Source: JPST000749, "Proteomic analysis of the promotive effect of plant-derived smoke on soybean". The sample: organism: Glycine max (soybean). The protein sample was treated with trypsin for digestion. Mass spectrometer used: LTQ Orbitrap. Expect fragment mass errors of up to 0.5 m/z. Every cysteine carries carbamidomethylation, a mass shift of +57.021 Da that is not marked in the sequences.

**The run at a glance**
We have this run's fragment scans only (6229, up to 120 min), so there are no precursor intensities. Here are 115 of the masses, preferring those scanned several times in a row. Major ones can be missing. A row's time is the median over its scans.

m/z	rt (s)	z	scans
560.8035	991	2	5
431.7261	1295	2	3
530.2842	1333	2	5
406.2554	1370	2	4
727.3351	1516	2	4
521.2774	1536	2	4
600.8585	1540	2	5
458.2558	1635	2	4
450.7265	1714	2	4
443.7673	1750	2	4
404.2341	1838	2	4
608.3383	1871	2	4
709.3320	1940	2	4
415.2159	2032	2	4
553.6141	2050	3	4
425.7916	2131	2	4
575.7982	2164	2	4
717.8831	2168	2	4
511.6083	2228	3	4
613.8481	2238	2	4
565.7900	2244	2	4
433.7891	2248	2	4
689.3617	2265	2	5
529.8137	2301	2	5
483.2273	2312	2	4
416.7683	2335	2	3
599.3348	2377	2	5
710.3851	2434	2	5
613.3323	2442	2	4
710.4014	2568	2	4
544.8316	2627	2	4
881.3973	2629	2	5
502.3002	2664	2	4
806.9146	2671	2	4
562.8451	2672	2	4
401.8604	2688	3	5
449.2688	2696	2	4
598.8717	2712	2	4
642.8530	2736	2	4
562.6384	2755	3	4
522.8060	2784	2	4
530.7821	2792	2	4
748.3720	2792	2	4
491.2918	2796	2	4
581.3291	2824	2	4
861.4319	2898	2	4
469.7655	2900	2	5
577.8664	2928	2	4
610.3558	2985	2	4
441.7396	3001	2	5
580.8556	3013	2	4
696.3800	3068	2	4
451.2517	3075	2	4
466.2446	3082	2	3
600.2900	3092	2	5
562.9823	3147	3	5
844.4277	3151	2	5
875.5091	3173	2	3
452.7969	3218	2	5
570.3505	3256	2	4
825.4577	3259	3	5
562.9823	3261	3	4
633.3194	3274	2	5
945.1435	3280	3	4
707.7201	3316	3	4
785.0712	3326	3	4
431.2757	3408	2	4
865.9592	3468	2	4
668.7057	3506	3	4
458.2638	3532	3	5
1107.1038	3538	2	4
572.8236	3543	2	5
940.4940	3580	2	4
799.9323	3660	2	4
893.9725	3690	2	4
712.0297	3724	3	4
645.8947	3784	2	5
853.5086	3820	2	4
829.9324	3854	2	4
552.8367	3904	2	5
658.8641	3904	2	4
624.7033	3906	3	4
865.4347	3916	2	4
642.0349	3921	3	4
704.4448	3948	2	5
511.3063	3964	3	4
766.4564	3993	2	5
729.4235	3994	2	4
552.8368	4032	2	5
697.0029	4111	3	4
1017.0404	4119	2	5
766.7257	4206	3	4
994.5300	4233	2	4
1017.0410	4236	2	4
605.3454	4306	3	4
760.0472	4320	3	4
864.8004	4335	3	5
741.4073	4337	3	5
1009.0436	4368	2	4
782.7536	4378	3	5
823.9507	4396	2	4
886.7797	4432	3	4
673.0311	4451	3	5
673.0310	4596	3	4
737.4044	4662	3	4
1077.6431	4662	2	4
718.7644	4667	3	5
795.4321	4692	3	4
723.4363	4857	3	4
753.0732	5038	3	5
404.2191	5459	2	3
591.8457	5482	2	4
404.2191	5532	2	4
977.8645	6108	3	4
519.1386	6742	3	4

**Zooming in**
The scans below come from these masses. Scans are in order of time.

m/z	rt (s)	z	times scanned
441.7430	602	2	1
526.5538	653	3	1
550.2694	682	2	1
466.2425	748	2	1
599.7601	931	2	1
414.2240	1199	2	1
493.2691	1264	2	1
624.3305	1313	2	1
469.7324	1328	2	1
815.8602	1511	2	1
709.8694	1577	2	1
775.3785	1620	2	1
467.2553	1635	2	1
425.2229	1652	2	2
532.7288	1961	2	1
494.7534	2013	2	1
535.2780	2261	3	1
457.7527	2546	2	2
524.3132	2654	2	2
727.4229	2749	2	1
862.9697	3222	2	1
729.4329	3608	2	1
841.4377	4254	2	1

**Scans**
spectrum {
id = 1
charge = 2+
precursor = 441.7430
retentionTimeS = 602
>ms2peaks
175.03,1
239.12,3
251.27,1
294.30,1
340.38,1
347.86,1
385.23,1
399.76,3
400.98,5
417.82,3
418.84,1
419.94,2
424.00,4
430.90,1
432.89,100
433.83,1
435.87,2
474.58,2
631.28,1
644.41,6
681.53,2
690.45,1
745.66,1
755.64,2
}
Assignments:
mz,ion
644.41,y6
239.12,b2
432.89,p-H2O++
Call: HTAVVAER
Match probability: 0.50

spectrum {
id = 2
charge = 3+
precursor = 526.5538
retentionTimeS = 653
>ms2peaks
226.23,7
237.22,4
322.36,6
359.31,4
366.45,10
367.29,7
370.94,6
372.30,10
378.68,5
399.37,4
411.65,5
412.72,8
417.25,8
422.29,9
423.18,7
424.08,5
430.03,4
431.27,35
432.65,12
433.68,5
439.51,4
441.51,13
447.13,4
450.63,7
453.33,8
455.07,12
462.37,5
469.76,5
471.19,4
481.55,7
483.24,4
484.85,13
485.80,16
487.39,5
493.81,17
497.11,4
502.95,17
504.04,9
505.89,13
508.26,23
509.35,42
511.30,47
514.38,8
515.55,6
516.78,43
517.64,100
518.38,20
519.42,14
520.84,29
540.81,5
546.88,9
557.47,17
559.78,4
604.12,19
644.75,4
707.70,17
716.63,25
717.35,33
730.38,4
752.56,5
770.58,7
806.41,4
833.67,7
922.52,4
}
Assignments:
mz,ion
372.30,y3
557.47,y5
717.35,y6
359.31,y6++
455.07,b4
431.27,b7++
511.30,b8++
546.88,b9++
604.12,b10++
716.63,b12++
422.29,b7-H2O++
520.84,p-H2O+++
Call: MHADQDYCANPQK
Match probability: 0.98

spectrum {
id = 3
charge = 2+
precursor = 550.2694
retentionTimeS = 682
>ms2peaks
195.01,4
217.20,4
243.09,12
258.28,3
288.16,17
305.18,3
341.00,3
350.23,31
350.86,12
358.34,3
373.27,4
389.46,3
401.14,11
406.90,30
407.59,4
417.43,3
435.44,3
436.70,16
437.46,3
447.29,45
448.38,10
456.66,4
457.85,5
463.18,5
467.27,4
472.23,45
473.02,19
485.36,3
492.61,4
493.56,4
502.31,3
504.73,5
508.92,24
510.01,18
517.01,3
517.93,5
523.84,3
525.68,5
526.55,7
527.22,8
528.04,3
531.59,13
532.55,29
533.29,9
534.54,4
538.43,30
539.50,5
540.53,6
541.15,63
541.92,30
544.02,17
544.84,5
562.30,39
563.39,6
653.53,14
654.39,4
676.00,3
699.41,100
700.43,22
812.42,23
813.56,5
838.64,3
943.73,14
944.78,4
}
Assignments:
mz,ion
447.29,y4
562.30,y5
699.41,y6
350.23,y6++
812.42,y7
406.90,y7++
472.23,y8++
288.16,b3
401.14,b4
538.43,b5
541.15,p-H2O++
448.38,y4 iso1
539.50,b5 iso1
563.39,y5 iso1
700.43,y6 iso1
813.56,y7 iso1
Call: GVMIHDGQSR
Match probability: 0.99

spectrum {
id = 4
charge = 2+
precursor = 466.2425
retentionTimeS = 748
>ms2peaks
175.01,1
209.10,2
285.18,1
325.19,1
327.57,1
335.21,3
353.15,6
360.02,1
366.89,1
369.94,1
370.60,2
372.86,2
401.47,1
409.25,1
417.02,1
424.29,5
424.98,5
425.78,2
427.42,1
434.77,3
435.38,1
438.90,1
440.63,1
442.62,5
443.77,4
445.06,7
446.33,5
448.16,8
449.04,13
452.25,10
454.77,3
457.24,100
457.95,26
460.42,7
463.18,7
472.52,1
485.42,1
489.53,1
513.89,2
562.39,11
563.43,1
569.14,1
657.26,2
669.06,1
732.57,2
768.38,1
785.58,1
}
Assignments:
mz,ion
335.21,y2
463.18,y3
562.39,y4
446.33,y3-NH3
353.15,b4-NH3
452.25,b5-NH3
457.24,p-H2O++
563.43,y4 iso1
Call: QAGLVQCR
Match probability: 0.98

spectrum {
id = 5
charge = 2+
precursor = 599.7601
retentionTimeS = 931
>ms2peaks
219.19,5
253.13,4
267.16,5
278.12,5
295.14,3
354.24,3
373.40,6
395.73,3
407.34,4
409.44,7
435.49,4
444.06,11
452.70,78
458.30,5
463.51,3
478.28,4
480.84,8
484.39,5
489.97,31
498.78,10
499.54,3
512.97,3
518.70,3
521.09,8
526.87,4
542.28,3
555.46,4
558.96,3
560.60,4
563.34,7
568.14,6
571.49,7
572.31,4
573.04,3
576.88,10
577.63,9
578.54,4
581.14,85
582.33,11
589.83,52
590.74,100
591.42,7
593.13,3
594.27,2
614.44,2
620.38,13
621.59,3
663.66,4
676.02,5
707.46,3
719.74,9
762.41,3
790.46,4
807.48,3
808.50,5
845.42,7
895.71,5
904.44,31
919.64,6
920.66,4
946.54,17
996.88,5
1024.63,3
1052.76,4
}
Assignments:
mz,ion
253.13,y2
354.24,y3
807.48,y7
904.44,y8
452.70,y8++
295.14,b2
845.42,b7
946.54,b8
790.46,y7-NH3
444.06,y8-H2O++
267.16,a2
478.28,a4
590.74,p-H2O++
Call: YMPNHAMTPH
Match probability: 0.95

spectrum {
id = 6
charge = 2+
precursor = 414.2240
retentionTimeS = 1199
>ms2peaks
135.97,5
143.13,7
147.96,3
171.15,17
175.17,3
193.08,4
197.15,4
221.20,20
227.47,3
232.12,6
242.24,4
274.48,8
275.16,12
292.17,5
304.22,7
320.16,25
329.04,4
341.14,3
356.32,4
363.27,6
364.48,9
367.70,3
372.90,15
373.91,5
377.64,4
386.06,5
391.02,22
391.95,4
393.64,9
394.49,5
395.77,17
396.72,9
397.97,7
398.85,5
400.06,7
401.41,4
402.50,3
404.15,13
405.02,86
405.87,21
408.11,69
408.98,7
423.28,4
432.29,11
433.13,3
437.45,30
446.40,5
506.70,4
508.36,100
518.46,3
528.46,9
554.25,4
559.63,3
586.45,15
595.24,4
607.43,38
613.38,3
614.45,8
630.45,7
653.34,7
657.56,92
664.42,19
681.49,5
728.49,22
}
Assignments:
mz,ion
175.17,y1
437.45,y3
508.36,y4
607.43,y5
664.42,y6
221.20,b2
320.16,b3
391.02,b4
554.25,b5
653.34,b6
193.08,a2
292.17,a3
405.02,p-H2O++
391.95,b4 iso1
Call: YGVAYVR
Match probability: 0.99

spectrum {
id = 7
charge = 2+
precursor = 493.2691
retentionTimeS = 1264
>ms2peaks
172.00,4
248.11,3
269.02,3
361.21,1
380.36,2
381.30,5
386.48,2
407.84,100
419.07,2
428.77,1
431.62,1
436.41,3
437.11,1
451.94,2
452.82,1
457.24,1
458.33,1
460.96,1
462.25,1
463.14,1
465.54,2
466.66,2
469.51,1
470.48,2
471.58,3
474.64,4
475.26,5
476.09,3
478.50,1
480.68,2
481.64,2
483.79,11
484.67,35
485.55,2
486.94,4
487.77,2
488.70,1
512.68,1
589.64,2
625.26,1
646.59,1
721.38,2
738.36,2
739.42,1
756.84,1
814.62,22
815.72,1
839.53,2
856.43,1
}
Assignments:
mz,ion
248.11,y2
814.62,y7
407.84,y7++
172.00,b2
269.02,b3
738.36,b7
484.67,p-H2O++
739.42,b7 iso1
815.72,y7 iso1
Call: GNPQDLITK
Match probability: 0.99

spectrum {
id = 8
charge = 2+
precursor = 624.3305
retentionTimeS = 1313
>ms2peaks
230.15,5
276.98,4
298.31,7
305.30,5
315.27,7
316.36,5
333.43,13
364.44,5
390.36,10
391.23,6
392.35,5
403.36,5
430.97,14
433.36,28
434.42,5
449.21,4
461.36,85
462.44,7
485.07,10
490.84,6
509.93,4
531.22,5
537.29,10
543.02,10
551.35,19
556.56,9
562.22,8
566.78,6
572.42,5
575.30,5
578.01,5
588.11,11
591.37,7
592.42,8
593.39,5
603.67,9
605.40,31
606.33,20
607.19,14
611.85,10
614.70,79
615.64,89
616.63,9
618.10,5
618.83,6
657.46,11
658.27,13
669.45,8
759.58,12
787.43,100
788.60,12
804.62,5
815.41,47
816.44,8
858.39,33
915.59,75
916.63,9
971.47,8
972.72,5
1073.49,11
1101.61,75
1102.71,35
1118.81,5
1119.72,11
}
Assignments:
mz,ion
333.43,y2
390.36,y3
461.36,y4
815.41,y7
971.47,y8
543.02,y9++
433.36,b3
787.43,b6
858.39,b7
915.59,b8
1101.61,b9
551.35,b9++
315.27,y2-H2O
572.42,y5-H2O
615.64,p-H2O++
434.42,b3 iso1
462.44,y4 iso1
788.60,b6 iso1
816.44,y7 iso1
916.63,b8 iso1
1102.71,b9 iso1
Call: YLRPQEAGWK
Match probability: 0.99

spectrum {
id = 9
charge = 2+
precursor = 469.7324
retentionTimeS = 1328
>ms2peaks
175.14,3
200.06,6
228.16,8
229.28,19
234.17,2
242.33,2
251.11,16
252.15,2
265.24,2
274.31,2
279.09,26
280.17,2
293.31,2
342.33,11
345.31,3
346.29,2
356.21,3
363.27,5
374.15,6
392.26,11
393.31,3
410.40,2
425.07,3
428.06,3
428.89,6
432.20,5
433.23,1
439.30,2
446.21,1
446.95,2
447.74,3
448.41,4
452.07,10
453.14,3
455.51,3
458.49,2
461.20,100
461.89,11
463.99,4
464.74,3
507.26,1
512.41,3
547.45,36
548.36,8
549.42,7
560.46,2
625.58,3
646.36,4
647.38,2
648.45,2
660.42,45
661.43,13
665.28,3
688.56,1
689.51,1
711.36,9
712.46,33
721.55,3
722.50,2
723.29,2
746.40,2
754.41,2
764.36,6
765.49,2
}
Assignments:
mz,ion
175.14,y1
345.31,y3
432.20,y4
547.45,y5
660.42,y6
279.09,b2
392.26,b3
507.26,b4
665.28,b6
764.36,b7
374.15,b3-H2O
746.40,b7-H2O
251.11,a2
393.31,b3 iso1
433.23,y4 iso1
548.36,y5 iso1
661.43,y6 iso1
765.49,b7 iso1
Call: DYIDSAVR
Match probability: 0.99

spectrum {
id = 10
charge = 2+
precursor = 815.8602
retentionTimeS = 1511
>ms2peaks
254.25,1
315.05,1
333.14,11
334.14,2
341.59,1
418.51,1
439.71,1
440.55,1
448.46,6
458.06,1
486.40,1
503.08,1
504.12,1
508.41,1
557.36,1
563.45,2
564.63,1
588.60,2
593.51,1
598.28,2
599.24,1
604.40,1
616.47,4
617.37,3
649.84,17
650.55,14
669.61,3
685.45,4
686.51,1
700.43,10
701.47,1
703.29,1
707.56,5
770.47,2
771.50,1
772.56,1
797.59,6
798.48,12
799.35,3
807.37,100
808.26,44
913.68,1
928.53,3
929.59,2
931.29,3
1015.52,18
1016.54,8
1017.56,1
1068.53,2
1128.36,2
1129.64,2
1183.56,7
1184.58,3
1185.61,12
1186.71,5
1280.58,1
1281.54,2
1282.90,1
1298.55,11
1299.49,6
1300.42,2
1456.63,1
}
Assignments:
mz,ion
448.46,y4
700.43,y6
928.53,y8
1015.52,y9
1185.61,y11
707.56,y13++
616.47,b6
931.29,b9
1183.56,b11
598.28,b6-H2O
685.45,b7-H2O
798.48,b8-H2O
333.14,b3 or y3
649.84,y12++ or b12++
1298.55,b12 or y12
686.51,b7-H2O iso1
701.47,y6 iso1
799.35,b8-H2O iso1
929.59,y8 iso1
1016.54,y9 iso1
1184.58,b11 iso1
1186.71,y11 iso1
Call: CGDIGISIDHDDGTR
Match probability: 0.99

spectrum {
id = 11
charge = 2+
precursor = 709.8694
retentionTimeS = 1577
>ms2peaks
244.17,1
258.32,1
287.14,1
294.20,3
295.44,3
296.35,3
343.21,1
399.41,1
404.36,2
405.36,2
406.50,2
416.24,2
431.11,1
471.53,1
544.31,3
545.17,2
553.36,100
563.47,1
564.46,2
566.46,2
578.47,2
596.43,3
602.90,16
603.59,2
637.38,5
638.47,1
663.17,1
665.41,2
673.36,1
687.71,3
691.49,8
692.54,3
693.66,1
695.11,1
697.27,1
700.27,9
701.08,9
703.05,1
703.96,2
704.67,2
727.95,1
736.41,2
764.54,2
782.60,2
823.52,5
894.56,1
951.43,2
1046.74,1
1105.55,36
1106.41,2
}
Assignments:
mz,ion
406.50,y4
637.38,y6
823.52,y8
1105.55,y12
553.36,y12++
602.90,y13++
596.43,b7
782.60,b9
544.31,y12-H2O++
764.54,b9-H2O
638.47,y6 iso1
1106.41,y12 iso1
Call: LTVPGGASVACSTAK
Match probability: 0.99

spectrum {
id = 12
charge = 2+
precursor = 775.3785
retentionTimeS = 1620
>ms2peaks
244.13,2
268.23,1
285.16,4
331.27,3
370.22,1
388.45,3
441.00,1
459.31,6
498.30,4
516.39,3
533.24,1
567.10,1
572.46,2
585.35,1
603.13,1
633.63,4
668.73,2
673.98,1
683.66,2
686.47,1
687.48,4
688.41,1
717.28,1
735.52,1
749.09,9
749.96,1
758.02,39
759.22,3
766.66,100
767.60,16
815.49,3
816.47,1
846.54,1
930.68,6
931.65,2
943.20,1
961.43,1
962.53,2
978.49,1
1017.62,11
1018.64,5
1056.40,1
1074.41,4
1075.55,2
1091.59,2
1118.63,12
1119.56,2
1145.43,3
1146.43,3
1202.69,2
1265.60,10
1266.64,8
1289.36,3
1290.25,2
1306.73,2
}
Assignments:
mz,ion
244.13,y2
331.27,y3
388.45,y4
459.31,y5
572.46,y6
687.48,y7
815.49,y8
930.68,y9
1017.62,y10
1118.63,y11
1265.60,y12
633.63,y12++
285.16,b3
978.49,b9
1091.59,b10
268.23,b3-NH3
516.39,b5-NH3
1202.69,b12-NH3
766.66,p-H2O++
688.41,y7 iso1
816.47,y8 iso1
931.65,y9 iso1
1018.64,y10 iso1
1119.56,y11 iso1
1266.64,y12 iso1
Call: QGVFTSDQDIAGSPK
Match probability: 0.99

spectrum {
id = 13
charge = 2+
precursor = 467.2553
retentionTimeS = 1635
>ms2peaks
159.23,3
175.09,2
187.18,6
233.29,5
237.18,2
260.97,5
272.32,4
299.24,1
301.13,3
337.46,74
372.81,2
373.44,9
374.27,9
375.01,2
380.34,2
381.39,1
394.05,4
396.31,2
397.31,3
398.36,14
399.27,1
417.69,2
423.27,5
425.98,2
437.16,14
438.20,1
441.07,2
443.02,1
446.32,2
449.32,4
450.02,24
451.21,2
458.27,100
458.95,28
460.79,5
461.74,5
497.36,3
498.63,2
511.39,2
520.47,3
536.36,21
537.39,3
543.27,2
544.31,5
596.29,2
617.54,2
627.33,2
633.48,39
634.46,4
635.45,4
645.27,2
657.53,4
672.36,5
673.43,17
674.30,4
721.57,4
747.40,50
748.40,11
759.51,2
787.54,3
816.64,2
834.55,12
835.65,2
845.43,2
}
Assignments:
mz,ion
423.27,y3
536.36,y4
633.48,y5
747.40,y6
834.55,y7
187.18,b2
301.13,b3
398.36,b4
511.39,b5
787.54,b7
380.34,b4-H2O
159.23,a2
759.51,a7
458.27,p-H2O++
399.27,b4 iso1
537.39,y4 iso1
634.46,y5 iso1
748.40,y6 iso1
835.65,y7 iso1
Call: VSNPLFEK
Match probability: 0.99

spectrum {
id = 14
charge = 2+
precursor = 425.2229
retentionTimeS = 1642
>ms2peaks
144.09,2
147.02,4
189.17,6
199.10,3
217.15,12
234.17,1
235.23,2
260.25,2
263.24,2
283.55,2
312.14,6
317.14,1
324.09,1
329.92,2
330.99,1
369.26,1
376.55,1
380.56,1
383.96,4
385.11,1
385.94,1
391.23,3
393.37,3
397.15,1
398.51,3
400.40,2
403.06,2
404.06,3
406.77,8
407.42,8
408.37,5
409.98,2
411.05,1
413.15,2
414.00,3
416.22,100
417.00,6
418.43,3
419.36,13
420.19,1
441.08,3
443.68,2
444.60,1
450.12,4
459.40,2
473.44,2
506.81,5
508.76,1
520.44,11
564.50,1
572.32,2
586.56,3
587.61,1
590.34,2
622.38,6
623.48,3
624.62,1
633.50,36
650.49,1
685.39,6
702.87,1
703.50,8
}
Assignments:
mz,ion
147.02,y1
260.25,y2
391.23,y3
520.44,y4
633.50,y5
217.15,b2
703.50,b6
199.10,b2-H2O
312.14,b3-H2O
685.39,b6-H2O
189.17,a2
416.22,p-H2O++
Call: DTLEMIK
Match probability: 0.60

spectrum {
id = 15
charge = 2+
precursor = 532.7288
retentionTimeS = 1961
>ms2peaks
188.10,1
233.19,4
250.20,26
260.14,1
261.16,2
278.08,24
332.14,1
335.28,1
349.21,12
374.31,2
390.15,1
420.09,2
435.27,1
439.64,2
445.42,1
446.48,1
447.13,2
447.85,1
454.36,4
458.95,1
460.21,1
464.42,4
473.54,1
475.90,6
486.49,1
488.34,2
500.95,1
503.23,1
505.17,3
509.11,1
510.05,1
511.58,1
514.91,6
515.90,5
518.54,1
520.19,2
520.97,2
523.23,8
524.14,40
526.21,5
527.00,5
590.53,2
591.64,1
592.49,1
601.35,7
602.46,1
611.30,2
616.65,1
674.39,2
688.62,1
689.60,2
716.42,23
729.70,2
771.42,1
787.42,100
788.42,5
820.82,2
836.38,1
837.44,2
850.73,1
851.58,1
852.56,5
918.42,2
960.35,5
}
Assignments:
mz,ion
454.36,y3
601.35,y4
716.42,y5
787.42,y6
475.90,y7++
278.08,b2
349.21,b3
464.42,b4
918.42,b7
250.20,a2
524.14,p-H2O++
602.46,y4 iso1
788.42,y6 iso1
Call: NYADFCFK
Match probability: 0.99

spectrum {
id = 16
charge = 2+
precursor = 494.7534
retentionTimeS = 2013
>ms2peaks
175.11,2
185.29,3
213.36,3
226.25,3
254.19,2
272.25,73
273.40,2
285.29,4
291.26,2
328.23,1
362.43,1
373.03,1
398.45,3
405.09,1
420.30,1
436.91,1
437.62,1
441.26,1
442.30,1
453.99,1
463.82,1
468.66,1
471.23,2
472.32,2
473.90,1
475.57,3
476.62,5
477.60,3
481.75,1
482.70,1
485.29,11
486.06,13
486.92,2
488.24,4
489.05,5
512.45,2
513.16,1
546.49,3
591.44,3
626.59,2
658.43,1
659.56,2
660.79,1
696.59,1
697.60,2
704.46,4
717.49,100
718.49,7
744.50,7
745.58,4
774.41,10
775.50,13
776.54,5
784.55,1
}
Assignments:
mz,ion
175.11,y1
272.25,y2
591.44,y5
704.46,y6
285.29,b2
398.45,b3
717.49,b6
486.06,p-H2O++
718.49,b6 iso1
Call: FHIGFDPR
Match probability: 0.75

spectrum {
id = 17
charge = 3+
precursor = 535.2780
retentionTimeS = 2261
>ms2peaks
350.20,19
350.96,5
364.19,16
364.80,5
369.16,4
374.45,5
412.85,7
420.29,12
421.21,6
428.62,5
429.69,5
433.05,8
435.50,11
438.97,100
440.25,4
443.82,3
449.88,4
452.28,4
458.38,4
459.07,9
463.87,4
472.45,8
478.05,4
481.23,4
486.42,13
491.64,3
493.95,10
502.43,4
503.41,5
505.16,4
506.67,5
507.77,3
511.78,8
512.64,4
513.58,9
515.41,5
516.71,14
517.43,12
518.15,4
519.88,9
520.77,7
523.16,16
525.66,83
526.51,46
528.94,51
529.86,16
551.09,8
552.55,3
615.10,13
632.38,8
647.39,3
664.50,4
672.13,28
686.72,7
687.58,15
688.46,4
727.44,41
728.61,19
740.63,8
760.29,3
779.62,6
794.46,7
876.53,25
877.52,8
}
Assignments:
mz,ion
503.41,y4
632.38,y5
876.53,y7
438.97,y7++
727.44,b6
364.19,b6++
672.13,b11++ or y11++
528.94,p-H2O+++
877.52,y7 iso1
Call: FITHEVPFEEINK picked at isotope +1
Match probability: 0.99

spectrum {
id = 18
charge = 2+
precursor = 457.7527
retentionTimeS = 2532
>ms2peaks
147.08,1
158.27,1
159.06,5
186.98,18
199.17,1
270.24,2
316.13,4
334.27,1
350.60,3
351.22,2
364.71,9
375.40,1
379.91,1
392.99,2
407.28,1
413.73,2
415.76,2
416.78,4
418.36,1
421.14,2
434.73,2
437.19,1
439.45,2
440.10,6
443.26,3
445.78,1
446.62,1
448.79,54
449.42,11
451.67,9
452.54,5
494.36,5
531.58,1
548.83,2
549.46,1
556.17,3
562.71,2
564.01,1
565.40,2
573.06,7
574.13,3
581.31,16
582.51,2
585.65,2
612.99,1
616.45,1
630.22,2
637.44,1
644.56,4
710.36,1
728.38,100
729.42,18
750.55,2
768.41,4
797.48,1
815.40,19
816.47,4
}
Assignments:
mz,ion
494.36,y4
581.31,y5
728.38,y6
364.71,y6++
815.40,y7
186.98,b2
421.14,b4
768.41,b7
316.13,b3-H2O
159.06,a2
448.79,p-H2O++
729.42,y6 iso1
816.47,y7 iso1
Call: VSFSSFLK
Match probability: 0.99

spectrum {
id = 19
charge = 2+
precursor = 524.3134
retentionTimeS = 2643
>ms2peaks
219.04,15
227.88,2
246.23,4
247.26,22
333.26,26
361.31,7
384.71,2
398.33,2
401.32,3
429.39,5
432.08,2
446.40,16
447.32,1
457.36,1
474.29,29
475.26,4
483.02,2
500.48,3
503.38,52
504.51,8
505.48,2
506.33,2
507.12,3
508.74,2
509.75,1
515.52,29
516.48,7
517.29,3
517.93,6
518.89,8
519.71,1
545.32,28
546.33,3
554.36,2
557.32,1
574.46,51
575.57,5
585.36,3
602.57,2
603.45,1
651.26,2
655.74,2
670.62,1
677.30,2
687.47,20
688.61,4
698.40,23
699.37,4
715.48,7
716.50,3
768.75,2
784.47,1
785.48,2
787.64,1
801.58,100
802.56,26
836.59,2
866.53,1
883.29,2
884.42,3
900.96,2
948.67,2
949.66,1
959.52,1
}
Assignments:
mz,ion
246.23,y2
446.40,y4
503.38,y5
574.46,y6
687.47,y7
801.58,y8
401.32,y8++
948.67,y9
247.26,b2
361.31,b3
474.29,b4
545.32,b5
715.48,b7
429.39,y4-NH3
585.36,b6-NH3
698.40,b7-NH3
333.26,y3 or a3
515.52,p-H2O++
447.32,y4 iso1
475.26,b4 iso1
504.51,y5 iso1
546.33,b5 iso1
575.57,y6 iso1
688.61,y7 iso1
699.37,b7-NH3 iso1
716.50,b7 iso1
949.66,y9 iso1
Call: VFNLAGLSVK
Match probability: 0.99

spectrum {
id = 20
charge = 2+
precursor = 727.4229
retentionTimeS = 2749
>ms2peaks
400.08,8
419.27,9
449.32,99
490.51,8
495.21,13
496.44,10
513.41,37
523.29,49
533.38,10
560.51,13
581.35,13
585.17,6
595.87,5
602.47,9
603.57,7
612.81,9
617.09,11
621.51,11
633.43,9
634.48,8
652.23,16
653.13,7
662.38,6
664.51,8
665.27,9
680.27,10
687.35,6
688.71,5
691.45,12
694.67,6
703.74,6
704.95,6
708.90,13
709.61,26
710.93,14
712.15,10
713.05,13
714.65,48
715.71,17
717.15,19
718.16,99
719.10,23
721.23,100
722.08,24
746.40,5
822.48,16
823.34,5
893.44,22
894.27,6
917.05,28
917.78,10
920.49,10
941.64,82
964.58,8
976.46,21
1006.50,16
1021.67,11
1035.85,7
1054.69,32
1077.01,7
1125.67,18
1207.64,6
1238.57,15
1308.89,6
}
Assignments:
mz,ion
419.27,y4
490.51,y5
941.64,y9
1054.69,y10
1125.67,y11
513.41,b5
964.58,b9
1035.85,b10
718.16,p-H2O++
Call: SQLALPIQLASANK
Match probability: 0.99

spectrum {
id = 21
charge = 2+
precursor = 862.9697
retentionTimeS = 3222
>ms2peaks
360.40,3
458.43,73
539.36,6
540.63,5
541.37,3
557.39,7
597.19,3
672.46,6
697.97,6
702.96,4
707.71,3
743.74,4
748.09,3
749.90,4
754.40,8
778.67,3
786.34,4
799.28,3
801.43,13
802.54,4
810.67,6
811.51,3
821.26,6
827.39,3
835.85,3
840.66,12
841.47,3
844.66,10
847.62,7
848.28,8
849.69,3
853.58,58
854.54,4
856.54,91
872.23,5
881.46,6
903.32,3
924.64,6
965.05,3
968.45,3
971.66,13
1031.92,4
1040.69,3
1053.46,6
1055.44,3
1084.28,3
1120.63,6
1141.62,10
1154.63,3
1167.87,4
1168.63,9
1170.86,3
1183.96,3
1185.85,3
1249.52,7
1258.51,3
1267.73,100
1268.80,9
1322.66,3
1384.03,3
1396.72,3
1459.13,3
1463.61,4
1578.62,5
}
Assignments:
mz,ion
458.43,y4
557.39,y5
672.46,y6
801.43,y7
971.66,y9
1141.62,y11
749.90,y14++
754.40,b7
853.58,b8
924.64,b9
1168.63,b11
1267.73,b12
539.36,y5-H2O
802.54,y7 iso1
1268.80,b12 iso1
Call: LLDELGIVAEDVPVDK
Match probability: 0.99

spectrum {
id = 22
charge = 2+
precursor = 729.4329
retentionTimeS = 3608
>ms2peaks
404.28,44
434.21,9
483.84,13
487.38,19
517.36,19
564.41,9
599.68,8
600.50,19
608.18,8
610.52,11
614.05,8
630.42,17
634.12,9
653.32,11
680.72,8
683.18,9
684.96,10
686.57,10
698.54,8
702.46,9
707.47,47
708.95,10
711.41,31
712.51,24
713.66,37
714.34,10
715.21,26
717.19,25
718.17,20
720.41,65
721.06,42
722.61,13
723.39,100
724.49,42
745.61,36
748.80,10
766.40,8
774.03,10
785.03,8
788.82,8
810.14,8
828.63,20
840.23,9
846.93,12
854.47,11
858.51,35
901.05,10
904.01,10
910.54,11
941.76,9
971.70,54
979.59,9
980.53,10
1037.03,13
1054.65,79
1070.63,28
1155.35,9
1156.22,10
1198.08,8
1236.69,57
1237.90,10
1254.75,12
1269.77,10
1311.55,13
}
Assignments:
mz,ion
404.28,y4
517.36,y5
630.42,y6
745.61,y7
858.51,y8
971.70,y9
1070.63,y10
599.68,y11++
1269.77,y12
487.38,b5
600.50,b6
713.66,b7
828.63,b8
941.76,b9
1054.65,b10
1254.75,b12
1236.69,b12-H2O
720.41,p-H2O++
Call: TSAQVILDLITVGK
Match probability: 0.99

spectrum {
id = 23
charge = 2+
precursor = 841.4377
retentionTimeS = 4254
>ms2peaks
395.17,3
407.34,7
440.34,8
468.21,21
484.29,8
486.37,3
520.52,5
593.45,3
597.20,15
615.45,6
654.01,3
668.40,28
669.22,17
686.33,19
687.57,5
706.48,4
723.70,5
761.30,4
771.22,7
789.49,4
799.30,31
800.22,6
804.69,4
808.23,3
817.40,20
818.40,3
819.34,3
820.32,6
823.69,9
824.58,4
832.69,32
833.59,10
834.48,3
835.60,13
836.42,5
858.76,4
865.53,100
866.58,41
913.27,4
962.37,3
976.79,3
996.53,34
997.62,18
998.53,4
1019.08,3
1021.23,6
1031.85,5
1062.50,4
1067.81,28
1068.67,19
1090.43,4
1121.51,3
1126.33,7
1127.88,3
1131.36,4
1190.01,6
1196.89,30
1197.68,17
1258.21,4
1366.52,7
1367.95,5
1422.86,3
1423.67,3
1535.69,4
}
Assignments:
mz,ion
407.34,y3
520.52,y4
865.53,y7
996.53,y8
1067.81,y9
1196.89,y10
486.37,b4
615.45,b5
686.33,b6
817.40,b7
1422.86,b12
468.21,b4-H2O
597.20,b5-H2O
668.40,b6-H2O
799.30,b7-H2O
832.69,p-H2O++
800.22,b7-H2O iso1
818.40,b7 iso1
866.58,y7 iso1
997.62,y8 iso1
1068.67,y9 iso1
1423.67,b12 iso1
Call: EWGIEAMPTFLFLK
Match probability: 0.99

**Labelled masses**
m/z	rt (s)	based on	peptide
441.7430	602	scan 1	HTAVVAER (uncertain)
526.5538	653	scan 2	MHADQDYCANPQK
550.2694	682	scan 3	GVMIHDGQSR
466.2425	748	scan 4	QAGLVQCR
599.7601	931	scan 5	YMPNHAMTPH
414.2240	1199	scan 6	YGVAYVR
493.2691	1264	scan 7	GNPQDLITK
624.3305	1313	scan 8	YLRPQEAGWK
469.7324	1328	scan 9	DYIDSAVR
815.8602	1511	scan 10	CGDIGISIDHDDGTR
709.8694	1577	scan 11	LTVPGGASVACSTAK
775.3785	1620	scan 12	QGVFTSDQDIAGSPK
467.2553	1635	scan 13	VSNPLFEK
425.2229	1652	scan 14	DTLEMIK (uncertain)
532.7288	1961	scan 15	NYADFCFK
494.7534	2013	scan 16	FHIGFDPR (uncertain)
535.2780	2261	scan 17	FITHEVPFEEINK picked at isotope +1
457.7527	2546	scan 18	VSFSSFLK
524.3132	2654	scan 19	VFNLAGLSVK
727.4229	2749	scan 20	SQLALPIQLASANK
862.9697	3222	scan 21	LLDELGIVAEDVPVDK
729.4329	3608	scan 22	TSAQVILDLITVGK
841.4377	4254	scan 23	EWGIEAMPTFLFLK